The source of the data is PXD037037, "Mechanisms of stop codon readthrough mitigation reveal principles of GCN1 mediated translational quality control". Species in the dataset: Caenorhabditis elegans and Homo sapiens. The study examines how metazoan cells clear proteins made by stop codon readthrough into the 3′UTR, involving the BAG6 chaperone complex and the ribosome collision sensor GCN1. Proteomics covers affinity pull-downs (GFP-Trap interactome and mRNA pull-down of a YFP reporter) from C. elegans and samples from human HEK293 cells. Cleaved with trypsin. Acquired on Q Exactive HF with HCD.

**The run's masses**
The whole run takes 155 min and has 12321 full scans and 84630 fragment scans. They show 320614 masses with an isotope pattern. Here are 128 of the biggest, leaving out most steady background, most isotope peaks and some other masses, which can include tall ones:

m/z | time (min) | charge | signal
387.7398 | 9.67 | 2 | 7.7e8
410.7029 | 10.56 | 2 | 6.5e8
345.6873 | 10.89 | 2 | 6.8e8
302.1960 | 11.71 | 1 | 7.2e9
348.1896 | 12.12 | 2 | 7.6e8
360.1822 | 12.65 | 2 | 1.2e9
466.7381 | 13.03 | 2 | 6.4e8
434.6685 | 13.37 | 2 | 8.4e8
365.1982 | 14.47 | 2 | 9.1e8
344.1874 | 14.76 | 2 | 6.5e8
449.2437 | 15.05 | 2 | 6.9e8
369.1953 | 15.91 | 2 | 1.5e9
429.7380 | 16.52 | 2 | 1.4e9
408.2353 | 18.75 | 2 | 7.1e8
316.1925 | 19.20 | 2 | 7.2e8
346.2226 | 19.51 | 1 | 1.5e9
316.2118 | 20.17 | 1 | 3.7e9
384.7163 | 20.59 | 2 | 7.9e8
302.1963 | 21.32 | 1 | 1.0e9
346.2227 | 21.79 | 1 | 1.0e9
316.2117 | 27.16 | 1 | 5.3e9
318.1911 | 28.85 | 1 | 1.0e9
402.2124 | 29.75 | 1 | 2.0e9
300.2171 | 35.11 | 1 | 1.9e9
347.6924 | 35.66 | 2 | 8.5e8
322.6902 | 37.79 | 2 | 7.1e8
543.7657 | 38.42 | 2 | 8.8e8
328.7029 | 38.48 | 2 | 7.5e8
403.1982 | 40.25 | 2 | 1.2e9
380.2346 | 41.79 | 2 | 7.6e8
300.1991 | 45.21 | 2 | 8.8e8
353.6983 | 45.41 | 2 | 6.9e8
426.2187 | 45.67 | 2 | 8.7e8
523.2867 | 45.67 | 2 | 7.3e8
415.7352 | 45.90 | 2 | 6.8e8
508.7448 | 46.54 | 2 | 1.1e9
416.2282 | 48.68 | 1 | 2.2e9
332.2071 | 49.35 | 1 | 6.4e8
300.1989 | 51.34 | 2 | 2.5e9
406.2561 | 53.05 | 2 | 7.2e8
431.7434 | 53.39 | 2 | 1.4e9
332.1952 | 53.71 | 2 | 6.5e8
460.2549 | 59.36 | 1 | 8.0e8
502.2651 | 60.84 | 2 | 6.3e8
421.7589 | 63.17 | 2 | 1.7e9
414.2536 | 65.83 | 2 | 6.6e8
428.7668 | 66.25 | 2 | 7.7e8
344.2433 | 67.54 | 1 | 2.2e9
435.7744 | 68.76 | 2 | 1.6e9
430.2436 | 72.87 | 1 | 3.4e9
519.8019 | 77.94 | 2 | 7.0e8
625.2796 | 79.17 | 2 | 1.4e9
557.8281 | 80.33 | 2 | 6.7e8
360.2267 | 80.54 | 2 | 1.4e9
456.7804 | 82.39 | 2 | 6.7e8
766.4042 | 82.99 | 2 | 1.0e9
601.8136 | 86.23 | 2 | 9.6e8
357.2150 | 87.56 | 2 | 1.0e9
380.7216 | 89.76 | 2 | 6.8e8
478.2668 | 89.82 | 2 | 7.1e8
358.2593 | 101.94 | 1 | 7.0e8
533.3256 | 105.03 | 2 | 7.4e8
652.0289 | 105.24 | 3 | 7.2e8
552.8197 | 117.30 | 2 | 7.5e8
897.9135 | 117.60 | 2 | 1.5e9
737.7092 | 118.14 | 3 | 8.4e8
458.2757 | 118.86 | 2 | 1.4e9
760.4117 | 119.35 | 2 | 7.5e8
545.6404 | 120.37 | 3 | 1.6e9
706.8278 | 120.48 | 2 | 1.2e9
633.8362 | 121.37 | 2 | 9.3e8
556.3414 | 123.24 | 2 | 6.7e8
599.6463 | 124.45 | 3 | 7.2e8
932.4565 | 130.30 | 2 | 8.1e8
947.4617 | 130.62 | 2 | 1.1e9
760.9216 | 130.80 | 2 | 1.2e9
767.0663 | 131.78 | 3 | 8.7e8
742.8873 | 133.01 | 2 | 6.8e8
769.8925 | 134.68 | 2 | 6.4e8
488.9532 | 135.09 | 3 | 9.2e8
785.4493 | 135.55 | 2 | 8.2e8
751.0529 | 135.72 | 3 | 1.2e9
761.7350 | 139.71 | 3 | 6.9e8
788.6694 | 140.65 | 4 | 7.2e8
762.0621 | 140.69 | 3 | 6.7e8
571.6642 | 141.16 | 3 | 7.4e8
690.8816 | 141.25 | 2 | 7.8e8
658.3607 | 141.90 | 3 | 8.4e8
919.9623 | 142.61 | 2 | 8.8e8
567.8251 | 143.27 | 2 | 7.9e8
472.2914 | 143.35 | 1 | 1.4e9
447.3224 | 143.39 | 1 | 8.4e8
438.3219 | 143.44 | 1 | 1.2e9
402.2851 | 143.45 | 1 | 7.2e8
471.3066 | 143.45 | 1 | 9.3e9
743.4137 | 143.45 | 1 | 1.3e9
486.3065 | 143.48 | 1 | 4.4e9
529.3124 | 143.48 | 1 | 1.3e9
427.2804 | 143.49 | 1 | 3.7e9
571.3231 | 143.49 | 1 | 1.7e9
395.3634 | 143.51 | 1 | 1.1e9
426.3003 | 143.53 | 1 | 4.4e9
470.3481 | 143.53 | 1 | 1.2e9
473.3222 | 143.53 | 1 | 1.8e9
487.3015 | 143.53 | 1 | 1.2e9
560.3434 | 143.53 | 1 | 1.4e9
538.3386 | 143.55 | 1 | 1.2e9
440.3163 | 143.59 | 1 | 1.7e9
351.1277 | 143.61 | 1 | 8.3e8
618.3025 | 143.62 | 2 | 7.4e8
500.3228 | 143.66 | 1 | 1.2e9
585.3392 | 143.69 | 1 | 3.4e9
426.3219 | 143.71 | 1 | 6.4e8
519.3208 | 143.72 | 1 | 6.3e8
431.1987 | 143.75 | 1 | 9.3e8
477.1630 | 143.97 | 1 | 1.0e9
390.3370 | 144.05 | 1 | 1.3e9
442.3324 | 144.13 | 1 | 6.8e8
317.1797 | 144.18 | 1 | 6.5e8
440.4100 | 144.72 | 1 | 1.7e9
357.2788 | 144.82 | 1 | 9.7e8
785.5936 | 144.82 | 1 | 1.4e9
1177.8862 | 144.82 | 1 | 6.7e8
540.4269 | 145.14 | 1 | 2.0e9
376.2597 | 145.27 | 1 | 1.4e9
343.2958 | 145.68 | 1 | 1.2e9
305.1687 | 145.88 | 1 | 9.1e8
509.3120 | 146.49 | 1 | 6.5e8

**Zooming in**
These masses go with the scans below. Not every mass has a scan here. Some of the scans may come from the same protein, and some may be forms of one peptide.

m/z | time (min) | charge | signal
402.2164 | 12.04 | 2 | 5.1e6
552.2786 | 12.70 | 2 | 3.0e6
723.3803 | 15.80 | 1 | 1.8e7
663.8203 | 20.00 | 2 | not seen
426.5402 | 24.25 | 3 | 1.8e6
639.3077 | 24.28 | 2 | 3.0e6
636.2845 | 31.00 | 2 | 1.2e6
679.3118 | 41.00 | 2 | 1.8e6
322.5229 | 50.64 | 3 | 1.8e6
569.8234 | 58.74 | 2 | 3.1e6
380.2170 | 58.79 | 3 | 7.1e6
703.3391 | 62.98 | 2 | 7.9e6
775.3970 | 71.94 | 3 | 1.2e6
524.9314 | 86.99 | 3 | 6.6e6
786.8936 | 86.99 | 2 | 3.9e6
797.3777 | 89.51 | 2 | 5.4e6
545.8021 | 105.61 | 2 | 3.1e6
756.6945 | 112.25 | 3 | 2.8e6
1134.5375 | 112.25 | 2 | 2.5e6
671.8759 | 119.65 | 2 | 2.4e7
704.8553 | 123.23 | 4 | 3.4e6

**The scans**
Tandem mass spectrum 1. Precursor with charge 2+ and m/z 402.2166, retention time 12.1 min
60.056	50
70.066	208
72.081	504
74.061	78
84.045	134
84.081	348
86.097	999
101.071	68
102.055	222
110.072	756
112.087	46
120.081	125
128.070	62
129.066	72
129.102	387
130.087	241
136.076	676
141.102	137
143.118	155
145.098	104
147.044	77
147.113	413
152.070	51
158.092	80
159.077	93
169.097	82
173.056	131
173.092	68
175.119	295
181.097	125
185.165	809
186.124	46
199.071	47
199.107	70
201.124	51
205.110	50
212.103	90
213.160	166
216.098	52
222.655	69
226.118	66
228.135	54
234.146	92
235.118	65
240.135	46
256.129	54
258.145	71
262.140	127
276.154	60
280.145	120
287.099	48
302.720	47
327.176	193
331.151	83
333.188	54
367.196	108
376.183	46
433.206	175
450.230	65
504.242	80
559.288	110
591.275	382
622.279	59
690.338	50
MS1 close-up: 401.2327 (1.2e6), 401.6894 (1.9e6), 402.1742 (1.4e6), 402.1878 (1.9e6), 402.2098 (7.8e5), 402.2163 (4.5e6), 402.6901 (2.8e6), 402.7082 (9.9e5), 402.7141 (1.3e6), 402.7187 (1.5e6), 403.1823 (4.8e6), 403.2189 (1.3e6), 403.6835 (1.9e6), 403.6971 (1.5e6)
Annotation:
  72.081 immonium V
  84.081 immonium K-NH3
  86.097 immonium L/I
  129.102 y1-H2O
  130.087 y1-NH3
  147.113 y1
  185.165 a2
  213.160 b2
  216.098 int(SAG)
  240.135 int(VSA-H2O)
  258.145 int(VSA)
  262.140 y2
  287.099 int(GND)
  376.183 y3
  433.206 y4
  504.242 y5
  591.275 y6
  690.338 y7
Suggested sequence: LVSAGNDK, 0.99

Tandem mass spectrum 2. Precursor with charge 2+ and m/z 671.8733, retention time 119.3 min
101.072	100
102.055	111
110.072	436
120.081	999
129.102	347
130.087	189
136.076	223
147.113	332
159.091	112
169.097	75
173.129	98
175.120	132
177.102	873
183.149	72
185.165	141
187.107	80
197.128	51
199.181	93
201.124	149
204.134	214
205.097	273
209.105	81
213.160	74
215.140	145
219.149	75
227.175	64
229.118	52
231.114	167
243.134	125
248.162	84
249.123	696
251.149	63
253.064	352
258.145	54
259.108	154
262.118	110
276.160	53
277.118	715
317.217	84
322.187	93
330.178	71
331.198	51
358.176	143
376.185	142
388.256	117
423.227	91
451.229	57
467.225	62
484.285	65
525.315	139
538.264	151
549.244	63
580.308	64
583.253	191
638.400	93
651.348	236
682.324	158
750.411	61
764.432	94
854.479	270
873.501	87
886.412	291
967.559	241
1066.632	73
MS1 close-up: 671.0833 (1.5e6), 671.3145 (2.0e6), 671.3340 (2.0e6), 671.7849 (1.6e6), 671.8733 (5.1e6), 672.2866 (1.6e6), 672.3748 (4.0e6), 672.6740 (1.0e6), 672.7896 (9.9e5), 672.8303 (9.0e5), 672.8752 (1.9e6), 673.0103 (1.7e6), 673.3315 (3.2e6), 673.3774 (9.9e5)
Annotation:
  102.055 a1
  110.072 immonium H
  120.081 immonium F
  129.102 y1-H2O
  130.087 y1-NH3
  147.113 y1
  173.129 int(LS-CO)
  185.165 int(VL-CO)
  187.107 y2-NH3
  201.124 int(LS)
  204.134 y2
  209.105 int(HA)
  213.160 int(VL)
  215.140 int(EL-CO)
  243.134 int(EL)
  249.123 a2
  251.149 int(LH)
  259.108 b2-H2O
  277.118 b2
  317.217 y3
  322.187 int(LHA)
  358.176 b3-H2O
  376.185 b3
  388.256 y4
  451.229 int(ELHA)
  467.225 int(SELH)
  484.285 y9(2+)
  525.315 y5
  638.400 y6
  750.411 y7-NH3
  854.479 y8
  967.559 y9
  1066.632 y10
Suggested sequence: EFVLSELHAIGK, 0.99

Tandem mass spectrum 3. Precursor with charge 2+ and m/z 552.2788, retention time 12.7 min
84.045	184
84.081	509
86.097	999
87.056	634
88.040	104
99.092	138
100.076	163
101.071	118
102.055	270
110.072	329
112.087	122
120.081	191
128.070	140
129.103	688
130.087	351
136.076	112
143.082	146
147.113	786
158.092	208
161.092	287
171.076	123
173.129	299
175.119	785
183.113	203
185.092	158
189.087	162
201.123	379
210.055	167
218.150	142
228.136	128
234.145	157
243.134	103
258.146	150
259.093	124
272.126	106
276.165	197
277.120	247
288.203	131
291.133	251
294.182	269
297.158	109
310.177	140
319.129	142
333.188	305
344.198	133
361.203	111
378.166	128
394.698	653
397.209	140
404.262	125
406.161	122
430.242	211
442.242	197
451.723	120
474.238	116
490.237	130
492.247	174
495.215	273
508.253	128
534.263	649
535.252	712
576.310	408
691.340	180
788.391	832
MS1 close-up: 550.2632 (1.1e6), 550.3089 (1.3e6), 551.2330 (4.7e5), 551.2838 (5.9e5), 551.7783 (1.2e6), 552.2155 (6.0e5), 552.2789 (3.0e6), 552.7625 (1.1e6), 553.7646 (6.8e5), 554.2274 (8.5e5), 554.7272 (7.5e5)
Annotation:
  84.081 immonium K-NH3
  86.097 immonium L/I
  87.056 immonium N
  88.040 immonium D
  112.087 immonium R-NH3
  129.103 y1-H2O
  130.087 y1-NH3
  147.113 y1
  173.129 a2
  183.113 b2-H2O
  201.123 b2
  297.158 b3-H2O
  394.698 y7(2+)
  404.262 y3
  451.723 y8(2+)
  576.310 y5
  691.340 y6
  788.391 y7
Suggested sequence: LSNPDGDRTK isolated at M+1, 0.99

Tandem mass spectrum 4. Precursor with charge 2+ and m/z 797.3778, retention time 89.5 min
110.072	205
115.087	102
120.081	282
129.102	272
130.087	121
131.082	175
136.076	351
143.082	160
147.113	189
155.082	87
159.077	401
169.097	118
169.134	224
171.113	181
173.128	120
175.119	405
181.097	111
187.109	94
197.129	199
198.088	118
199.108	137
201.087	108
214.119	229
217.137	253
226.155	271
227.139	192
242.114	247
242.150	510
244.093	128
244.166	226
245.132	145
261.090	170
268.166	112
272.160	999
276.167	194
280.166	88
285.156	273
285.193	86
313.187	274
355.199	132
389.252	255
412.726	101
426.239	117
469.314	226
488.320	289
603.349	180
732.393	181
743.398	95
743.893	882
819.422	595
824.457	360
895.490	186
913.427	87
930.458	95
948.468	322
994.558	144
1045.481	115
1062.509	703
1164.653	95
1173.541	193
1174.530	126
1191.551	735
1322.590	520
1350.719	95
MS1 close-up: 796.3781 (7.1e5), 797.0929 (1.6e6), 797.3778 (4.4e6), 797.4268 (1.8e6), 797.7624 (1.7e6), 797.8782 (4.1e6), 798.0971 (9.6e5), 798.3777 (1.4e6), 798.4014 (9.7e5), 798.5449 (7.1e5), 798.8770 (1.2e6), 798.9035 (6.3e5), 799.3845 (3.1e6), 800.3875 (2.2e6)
Annotation:
  131.082 a2
  159.077 b2
  175.119 y1
  217.137 int(LM-CO)
  244.093 int(EN)
  244.166 a3
  245.132 int(LM)
  261.090 int(ME)
  272.160 b3
  276.167 y2
  389.252 y3
  488.320 y4
  603.349 y5
  732.393 y6
  819.422 y7
  930.458 y8-H2O
  948.468 y8
  1045.481 y9-NH3
  1062.509 y9
  1173.541 y10-H2O
  1174.530 y10-NH3
  1191.551 y10
  1322.590 y11
Suggested sequence: SALMENESEDVLTR, 0.99

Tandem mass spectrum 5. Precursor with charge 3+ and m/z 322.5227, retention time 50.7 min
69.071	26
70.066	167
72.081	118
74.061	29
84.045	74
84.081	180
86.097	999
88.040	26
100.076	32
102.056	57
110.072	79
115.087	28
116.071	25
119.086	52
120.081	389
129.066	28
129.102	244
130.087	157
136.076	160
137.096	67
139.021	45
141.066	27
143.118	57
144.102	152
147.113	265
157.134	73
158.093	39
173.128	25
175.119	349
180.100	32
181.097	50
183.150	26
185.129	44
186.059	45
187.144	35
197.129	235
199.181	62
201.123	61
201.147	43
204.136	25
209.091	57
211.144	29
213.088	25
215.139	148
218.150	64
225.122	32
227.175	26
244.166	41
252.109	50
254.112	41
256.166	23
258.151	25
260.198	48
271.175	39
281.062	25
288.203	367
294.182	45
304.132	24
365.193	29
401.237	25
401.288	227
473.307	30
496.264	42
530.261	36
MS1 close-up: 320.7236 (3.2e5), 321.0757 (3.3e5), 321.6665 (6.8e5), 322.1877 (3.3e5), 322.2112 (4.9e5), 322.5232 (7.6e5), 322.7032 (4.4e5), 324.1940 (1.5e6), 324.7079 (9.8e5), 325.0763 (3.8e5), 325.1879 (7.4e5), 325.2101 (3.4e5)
Annotation:
  84.045 immonium E-H2O
  86.097 immonium L/I
  102.056 immonium E
  110.072 immonium H
  158.093 y1-NH3
  175.119 y1
  201.147 y3(2+)
  252.109 b2
  271.175 y2-NH3
  288.203 y2
  365.193 b3
  401.288 y3
Suggested sequence: NHLEAIIR, 0.30 or another sequence or form, 0.70

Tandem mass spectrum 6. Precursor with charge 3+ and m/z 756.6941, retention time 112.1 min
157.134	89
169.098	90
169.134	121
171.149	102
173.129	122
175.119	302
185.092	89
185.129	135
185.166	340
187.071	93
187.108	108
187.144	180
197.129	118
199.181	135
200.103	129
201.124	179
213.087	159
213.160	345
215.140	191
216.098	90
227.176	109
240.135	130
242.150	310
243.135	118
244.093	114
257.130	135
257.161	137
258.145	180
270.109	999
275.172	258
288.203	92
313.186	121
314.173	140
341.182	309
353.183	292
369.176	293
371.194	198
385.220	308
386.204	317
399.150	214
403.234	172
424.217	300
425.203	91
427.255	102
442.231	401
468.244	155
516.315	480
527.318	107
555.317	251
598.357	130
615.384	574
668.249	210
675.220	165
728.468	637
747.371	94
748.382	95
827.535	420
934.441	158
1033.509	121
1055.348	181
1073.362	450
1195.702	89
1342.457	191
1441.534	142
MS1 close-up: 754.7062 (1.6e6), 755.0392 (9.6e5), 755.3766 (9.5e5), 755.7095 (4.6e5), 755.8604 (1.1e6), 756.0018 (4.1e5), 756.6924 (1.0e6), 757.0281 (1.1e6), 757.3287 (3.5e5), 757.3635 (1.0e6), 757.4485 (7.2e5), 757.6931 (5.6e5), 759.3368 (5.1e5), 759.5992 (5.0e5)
Annotation:
  257.161 y2-H2O
  258.145 y2-NH3
  270.109 int(PDG)
  275.172 y2
  314.173 int(DVV)
  369.176 int(PGDV)
  371.194 int(GDVV)
  385.220 y3-H2O
  386.204 y3-NH3
  399.150 int(PDGE)
  403.234 y3
  427.255 int(DVVI)
  468.244 int(PGDVV)
  516.315 y4
  598.357 y11(2+)
  615.384 y5
  675.220 b7
  728.468 y6
  827.535 y7
  1055.348 b11-H2O
  1073.362 b11
  1195.702 y11
  1342.457 b14
  1441.534 b15
Suggested sequence: GDGDQSDPDGEPGDVVIVIQQK, 0.90

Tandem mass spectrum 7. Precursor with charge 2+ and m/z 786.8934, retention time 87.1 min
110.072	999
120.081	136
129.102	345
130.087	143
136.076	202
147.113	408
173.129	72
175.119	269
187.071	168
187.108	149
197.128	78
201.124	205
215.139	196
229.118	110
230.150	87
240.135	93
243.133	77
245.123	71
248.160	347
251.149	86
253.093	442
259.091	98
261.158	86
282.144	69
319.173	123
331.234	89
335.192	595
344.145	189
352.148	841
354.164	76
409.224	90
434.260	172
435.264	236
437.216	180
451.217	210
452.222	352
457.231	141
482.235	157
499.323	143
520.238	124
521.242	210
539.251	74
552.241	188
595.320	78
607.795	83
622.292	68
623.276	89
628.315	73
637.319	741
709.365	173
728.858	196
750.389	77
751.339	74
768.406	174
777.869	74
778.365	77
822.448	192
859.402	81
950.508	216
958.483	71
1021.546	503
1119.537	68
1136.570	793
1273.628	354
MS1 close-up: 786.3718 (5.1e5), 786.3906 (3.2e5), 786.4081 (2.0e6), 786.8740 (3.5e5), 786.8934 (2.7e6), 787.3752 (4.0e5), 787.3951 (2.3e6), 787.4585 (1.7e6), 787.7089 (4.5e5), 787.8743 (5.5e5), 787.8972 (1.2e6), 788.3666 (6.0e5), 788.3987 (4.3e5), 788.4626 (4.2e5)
Annotation:
  110.072 immonium H
  136.076 immonium Y
  175.119 y1
  187.071 b2
  245.123 y2-NH3
  251.149 int(IH)
  253.093 int(HD)
  282.144 b3-H2O
  319.173 y3
  437.216 b4
  482.235 y4
  552.241 b5
  595.320 y5
  623.276 b6
  628.315 y11-H2O(2+)
  637.319 y11(2+)
  709.365 y6
  751.339 b7
  822.448 y7
  950.508 y8
  1021.546 y9
  1119.537 y10-NH3
  1136.570 y10
  1273.628 y11
Suggested sequence: DAIHDAQLNIYGSR, 0.99

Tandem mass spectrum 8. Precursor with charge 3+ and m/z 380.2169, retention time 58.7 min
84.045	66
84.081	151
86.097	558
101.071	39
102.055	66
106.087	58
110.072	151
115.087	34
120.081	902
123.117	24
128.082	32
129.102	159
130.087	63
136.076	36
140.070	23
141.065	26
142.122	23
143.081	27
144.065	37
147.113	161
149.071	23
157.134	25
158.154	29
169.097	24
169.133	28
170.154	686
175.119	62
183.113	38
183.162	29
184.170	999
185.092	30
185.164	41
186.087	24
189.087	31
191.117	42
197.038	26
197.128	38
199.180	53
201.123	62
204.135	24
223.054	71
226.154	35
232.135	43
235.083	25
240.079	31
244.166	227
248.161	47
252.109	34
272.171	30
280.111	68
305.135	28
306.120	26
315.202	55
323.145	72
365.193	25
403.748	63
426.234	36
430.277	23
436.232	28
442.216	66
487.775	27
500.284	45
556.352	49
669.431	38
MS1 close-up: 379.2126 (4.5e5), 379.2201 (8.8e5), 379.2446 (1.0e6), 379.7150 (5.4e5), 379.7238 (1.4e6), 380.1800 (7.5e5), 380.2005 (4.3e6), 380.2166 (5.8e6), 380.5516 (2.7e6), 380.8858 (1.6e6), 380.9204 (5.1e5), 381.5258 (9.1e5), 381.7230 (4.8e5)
Annotation:
  84.045 immonium Q-NH3
  84.081 immonium K-NH3
  86.097 immonium L/I
  101.071 immonium Q
  110.072 immonium H
  120.081 immonium F
  129.102 y1-H2O
  130.087 y1-NH3
  147.113 y1
  191.117 a2
  226.154 y2-H2O
  244.166 y2
  315.202 y3
  323.145 int(ANH)
  365.193 int(NHL)
  403.748 y7(2+)
  426.234 y4-NH3
  436.232 int(ANHL)
  487.775 y9-NH3(2+)
  669.431 y6
Suggested sequence: FANHLIQAPK, 0.99

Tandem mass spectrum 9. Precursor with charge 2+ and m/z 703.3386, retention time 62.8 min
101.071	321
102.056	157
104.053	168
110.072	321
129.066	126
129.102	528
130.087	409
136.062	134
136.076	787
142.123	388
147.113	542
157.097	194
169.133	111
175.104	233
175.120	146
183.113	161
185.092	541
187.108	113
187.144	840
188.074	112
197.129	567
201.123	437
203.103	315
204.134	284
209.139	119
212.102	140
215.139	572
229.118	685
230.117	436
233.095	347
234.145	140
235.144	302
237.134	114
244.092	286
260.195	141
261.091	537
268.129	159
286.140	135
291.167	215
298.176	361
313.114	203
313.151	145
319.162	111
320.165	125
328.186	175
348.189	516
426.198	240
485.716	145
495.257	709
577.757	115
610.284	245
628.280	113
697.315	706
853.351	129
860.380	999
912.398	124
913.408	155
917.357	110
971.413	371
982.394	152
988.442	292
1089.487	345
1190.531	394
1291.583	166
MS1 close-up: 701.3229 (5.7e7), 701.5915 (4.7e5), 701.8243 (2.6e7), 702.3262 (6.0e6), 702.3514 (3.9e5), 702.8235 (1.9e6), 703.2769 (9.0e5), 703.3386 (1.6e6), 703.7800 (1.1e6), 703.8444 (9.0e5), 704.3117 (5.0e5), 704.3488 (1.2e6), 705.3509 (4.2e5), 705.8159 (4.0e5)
Annotation:
  101.071 immonium Q
  129.102 y1-H2O
  130.087 y1-NH3
  136.076 immonium Y
  147.113 y1
  185.092 int(TT-H2O)
  187.144 a2
  197.129 b2-H2O
  203.103 int(TT)
  215.139 b2
  234.145 y2
  291.167 y3
  298.176 b3-H2O
  348.189 y4
  485.716 y9-H2O(2+)
  495.257 y5
  610.284 y6
  697.315 y7
  860.380 y8
  971.413 y9-NH3
  988.442 y9
  1089.487 y10
  1190.531 y11
  1291.583 y12
Suggested sequence: ITTTQYSDFGGSK isolated at M+1, 0.99

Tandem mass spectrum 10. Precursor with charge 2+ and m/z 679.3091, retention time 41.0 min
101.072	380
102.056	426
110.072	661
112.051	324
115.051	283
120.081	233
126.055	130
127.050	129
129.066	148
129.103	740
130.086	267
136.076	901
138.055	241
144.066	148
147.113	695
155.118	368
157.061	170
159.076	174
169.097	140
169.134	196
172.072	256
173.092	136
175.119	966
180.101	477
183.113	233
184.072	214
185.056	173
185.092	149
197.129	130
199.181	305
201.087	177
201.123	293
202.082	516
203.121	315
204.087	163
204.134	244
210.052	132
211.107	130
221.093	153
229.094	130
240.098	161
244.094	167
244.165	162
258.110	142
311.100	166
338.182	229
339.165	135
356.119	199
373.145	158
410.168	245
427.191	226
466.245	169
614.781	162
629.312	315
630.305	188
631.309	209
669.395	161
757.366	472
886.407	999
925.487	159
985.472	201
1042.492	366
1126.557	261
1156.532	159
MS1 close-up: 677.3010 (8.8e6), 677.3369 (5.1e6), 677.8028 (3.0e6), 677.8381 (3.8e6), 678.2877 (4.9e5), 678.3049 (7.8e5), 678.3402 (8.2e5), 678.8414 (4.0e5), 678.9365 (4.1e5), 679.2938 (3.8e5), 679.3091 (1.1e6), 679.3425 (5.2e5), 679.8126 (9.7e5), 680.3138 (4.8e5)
Annotation:
  101.072 immonium Q
  102.056 immonium E
  136.076 immonium Y
  175.119 y1
  184.072 b2-H2O
  185.056 b2-NH3
  202.082 b2
  338.182 y2
  356.119 b4-NH3
  373.145 b4
  466.245 y3
  629.312 y4
  757.366 y5
  886.407 y6
  985.472 y7
  1042.492 y8
  1156.532 y9
Suggested sequence: SNNGVEQYQYR, 0.99

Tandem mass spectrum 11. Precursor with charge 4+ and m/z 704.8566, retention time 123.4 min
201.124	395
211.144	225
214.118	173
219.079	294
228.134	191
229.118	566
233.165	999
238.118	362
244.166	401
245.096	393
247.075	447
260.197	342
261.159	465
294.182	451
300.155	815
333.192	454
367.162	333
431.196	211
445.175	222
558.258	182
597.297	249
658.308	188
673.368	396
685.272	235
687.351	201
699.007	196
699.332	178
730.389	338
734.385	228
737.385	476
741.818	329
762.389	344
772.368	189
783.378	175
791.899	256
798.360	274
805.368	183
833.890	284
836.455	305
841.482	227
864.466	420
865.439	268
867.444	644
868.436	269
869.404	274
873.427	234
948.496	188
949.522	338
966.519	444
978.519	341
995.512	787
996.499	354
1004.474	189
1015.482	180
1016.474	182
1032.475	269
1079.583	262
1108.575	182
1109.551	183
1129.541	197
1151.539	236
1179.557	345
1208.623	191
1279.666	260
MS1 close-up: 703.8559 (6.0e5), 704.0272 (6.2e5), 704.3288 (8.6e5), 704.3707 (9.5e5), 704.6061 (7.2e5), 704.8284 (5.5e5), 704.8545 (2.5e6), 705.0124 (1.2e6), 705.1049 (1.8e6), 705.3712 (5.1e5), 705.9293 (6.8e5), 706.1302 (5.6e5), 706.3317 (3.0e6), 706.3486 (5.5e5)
Annotation:
  233.165 a2
  261.159 b2
  333.192 y2
  445.175 int(PM[Oxidation]AE)
  558.258 int(PM[Oxidation]AEL)
  673.368 y6
  730.389 y14-CH4SO(2+)
  762.389 y14(2+)
  867.444 y8
  948.496 y9-H2O
  966.519 y9
  1079.583 y10
  1208.623 y11
  1279.666 y12
Suggested sequence: IFEVRPN[Deamidated]GQSYPM[Oxidation]AELVGHSGPVWK isolated at M+1, 0.75 or IFEVRPNGQSYPM[Oxidation]AELVGHSGPVWK isolated at M+2, 0.10 or another sequence or form, 0.15

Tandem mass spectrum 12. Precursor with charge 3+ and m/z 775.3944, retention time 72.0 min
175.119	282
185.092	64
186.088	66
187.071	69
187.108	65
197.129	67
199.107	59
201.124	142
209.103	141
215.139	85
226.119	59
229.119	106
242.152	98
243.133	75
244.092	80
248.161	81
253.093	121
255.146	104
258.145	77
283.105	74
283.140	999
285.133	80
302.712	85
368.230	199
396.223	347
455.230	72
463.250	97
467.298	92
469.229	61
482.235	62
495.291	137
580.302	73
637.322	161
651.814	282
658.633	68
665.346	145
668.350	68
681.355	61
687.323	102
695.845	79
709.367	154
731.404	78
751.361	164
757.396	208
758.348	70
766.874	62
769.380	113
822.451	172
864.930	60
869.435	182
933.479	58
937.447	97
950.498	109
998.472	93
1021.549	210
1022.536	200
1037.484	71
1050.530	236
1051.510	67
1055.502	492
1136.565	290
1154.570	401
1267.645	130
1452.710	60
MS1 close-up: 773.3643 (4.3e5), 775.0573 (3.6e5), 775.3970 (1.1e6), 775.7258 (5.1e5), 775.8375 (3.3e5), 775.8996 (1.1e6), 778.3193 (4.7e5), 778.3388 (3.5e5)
Annotation:
  175.119 y1
  201.124 a2
  229.119 b2
  469.229 b8(2+)
  482.235 y4
  637.322 y11(2+)
  651.814 b11(2+)
  687.323 b12(2+)
  709.367 y6
  751.361 b13(2+)
  769.380 parent-NH3(3+)
  822.451 y7
  864.930 b15(2+)
  933.479 y16(2+)
  937.447 b8
  950.498 y8
  1021.549 y9
  1022.536 a9
  1050.530 b9
  1136.565 y10
Suggested sequence: IDTQHRDAIHDAQLNIYGSR isolated at M+1, 0.99

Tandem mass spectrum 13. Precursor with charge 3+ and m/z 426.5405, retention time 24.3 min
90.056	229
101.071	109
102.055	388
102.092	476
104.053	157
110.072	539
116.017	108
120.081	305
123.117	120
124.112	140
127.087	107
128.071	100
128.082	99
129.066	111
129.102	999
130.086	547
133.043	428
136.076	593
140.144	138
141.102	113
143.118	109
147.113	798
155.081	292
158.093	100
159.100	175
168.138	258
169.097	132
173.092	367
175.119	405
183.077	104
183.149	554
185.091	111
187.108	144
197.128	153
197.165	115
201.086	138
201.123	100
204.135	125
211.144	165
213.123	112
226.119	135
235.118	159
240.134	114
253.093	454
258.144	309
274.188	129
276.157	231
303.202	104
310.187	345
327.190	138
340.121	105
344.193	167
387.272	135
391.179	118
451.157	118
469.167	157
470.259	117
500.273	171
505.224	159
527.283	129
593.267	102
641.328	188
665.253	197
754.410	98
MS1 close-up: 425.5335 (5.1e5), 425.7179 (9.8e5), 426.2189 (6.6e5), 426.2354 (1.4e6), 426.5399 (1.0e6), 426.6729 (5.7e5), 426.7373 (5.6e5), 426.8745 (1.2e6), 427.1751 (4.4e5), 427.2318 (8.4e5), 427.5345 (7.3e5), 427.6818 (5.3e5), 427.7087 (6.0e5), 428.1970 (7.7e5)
Annotation:
  102.055 immonium E
  129.102 y1-H2O
  130.086 y1-NH3
  133.043 immonium C(cam)
  147.113 y1
  258.144 y2-H2O
  276.157 y2
  391.179 y3
  500.273 b4
  505.224 y4
  665.253 y5
Suggested sequence: KIEEIC[Carbamidomethyl]NDEK, 0.99

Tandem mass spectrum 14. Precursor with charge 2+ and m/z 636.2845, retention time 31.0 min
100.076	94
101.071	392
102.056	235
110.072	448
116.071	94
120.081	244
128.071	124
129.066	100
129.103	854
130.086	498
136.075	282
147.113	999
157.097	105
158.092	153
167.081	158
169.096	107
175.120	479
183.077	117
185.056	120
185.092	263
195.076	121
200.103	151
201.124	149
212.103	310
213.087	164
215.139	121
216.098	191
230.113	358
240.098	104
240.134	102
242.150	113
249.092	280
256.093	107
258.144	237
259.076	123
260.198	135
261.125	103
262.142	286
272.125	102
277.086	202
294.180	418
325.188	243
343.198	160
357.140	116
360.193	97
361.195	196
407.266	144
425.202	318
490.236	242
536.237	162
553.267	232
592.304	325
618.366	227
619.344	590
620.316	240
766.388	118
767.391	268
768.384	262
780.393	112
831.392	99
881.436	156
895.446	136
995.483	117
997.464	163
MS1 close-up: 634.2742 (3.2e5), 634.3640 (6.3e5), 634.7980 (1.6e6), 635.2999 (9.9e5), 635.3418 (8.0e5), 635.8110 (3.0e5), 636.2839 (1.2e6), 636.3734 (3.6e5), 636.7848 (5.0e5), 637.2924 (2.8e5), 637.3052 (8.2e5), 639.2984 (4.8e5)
Annotation:
  101.071 immonium Q
  102.056 immonium E
  129.103 y1-H2O
  130.086 y1-NH3
  136.075 immonium Y
  147.113 y1
  213.087 b2-CH4SO
  249.092 a2
  259.076 b2-H2O
  262.142 y2
  277.086 b2
  425.202 y3
  536.237 y4-NH3
  553.267 y4
  780.393 y6
  881.436 y7
  995.483 y8
Suggested sequence: M[Oxidation]ENTNIQYDK, 0.99

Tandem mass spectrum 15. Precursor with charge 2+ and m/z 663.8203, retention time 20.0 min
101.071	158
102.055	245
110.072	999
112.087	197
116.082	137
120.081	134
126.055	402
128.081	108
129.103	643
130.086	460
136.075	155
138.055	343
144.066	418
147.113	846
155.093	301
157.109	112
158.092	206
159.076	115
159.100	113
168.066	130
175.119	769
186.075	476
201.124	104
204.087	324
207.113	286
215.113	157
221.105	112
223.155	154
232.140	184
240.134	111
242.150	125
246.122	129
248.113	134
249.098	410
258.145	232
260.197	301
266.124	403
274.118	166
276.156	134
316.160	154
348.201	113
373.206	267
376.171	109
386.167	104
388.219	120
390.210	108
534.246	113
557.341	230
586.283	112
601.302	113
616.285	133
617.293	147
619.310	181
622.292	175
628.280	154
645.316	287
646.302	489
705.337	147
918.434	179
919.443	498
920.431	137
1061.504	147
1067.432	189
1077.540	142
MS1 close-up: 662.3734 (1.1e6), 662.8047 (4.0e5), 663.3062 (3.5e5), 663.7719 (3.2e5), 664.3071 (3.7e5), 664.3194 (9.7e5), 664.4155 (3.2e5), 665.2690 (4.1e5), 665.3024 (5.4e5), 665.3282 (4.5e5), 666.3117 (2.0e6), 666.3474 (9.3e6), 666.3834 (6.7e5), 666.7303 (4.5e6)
Annotation:
  101.071 immonium Q
  102.055 immonium E
  110.072 immonium H
  129.103 y1-H2O
  130.086 y1-NH3
  147.113 y1
  248.113 b2-H2O
  249.098 b2-NH3
  260.197 y2
  266.124 b2
  376.171 b3-H2O
  386.167 int(QQE)
  586.283 y10-H2O(2+)
  622.292 b5
  705.337 y6
  1061.504 y9
  1067.432 b9
Suggested sequence: HQQEVSDNEIK, 0.90

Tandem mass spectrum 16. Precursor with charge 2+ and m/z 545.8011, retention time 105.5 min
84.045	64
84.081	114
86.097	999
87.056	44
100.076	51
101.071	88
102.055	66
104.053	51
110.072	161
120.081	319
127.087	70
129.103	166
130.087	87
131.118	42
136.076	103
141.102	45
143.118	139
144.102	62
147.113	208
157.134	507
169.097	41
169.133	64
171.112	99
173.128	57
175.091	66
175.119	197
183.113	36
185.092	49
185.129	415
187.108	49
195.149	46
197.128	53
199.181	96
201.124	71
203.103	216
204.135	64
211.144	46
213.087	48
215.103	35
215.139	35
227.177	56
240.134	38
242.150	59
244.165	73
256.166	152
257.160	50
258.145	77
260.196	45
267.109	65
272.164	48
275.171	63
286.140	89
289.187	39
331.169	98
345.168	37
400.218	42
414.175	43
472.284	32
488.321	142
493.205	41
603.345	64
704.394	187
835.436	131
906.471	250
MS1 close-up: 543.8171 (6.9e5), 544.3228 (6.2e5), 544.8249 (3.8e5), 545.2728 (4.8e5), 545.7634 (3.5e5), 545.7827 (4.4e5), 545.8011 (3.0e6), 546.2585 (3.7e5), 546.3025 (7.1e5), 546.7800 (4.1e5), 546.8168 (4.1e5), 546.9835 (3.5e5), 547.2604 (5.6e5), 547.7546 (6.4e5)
Annotation:
  86.097 immonium L/I
  104.053 immonium M
  157.134 a2
  173.128 int(SL-CO)
  175.119 y1
  183.113 int(SL-H2O)
  185.129 b2
  199.181 int(LL-CO)
  201.124 int(SL)
  227.177 int(LL)
  256.166 b3
  488.321 y4
  603.345 y5
  704.394 y6
  835.436 y7
  906.471 y8
Suggested sequence: ALAMTDSLLR, 0.99

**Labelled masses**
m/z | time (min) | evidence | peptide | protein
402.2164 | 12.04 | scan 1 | LVSAGNDK | npp-20
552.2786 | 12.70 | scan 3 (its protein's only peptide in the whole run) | LSNPDGDRTK isolated at M+1 | arx-4 (rests on one peptide)
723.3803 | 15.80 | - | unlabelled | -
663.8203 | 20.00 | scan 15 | HQQEVSDNEIK | rme-6
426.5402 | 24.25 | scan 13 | KIEEIC[Carbamidomethyl]NDEK | acs-5
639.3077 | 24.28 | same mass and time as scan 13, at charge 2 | KIEEIC[Carbamidomethyl]NDEK | acs-5
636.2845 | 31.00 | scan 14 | M[Oxidation]ENTNIQYDK | unc-84
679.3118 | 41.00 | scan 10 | SNNGVEQYQYR | unc-84
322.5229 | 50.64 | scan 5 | NHLEAIIR (only a guess) | unc-84, if the peptide is right
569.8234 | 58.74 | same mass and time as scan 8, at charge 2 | FANHLIQAPK | C49C3.9
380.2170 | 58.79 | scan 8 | FANHLIQAPK | C49C3.9
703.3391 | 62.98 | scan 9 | ITTTQYSDFGGSK isolated at M+1 | C49C3.9
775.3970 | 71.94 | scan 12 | IDTQHRDAIHDAQLNIYGSR isolated at M+1 | npp-20
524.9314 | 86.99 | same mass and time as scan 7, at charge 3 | DAIHDAQLNIYGSR | npp-20
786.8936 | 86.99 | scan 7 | DAIHDAQLNIYGSR | npp-20
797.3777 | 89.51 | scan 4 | SALMENESEDVLTR | acs-5
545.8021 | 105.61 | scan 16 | ALAMTDSLLR | pabp-2
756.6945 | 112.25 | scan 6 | GDGDQSDPDGEPGDVVIVIQQK | dnj-19
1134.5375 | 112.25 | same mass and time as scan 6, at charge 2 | GDGDQSDPDGEPGDVVIVIQQK | dnj-19
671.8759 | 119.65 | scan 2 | EFVLSELHAIGK | acs-5
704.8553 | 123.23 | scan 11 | IFEVRPN[Deamidated]GQSYPM[Oxidation]AELVGHSGPVWK isolated at M+1 (uncertain) | npp-20

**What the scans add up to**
- Scans 1, 7, 11 and 12: 4 peptides of Protein SEC13 homolog (npp-20, Q9N4A7). These scans cover residues 8-27, 39-63 and 173-180 of its 313 residues.
- Scans 2, 4 and 13: 3 peptides of Long-chain-fatty-acid--CoA ligase (acs-5, Q9XWD1). These scans cover residues 54-67, 608-617 and 620-631 of its 687 residues.
- Scans 8 and 9: 2 peptides of CUB_2 domain-containing protein (C49C3.9, Q9XUF6). These scans cover residues 78-90 and 385-394 of its 491 residues.
- Scans 10 and 14: 2 peptides of Nuclear migration and anchoring protein unc-84 (unc-84, Q20745). These scans cover residues 213-223 and 906-915 of its 1111 residues. Scan 5 may belong here too.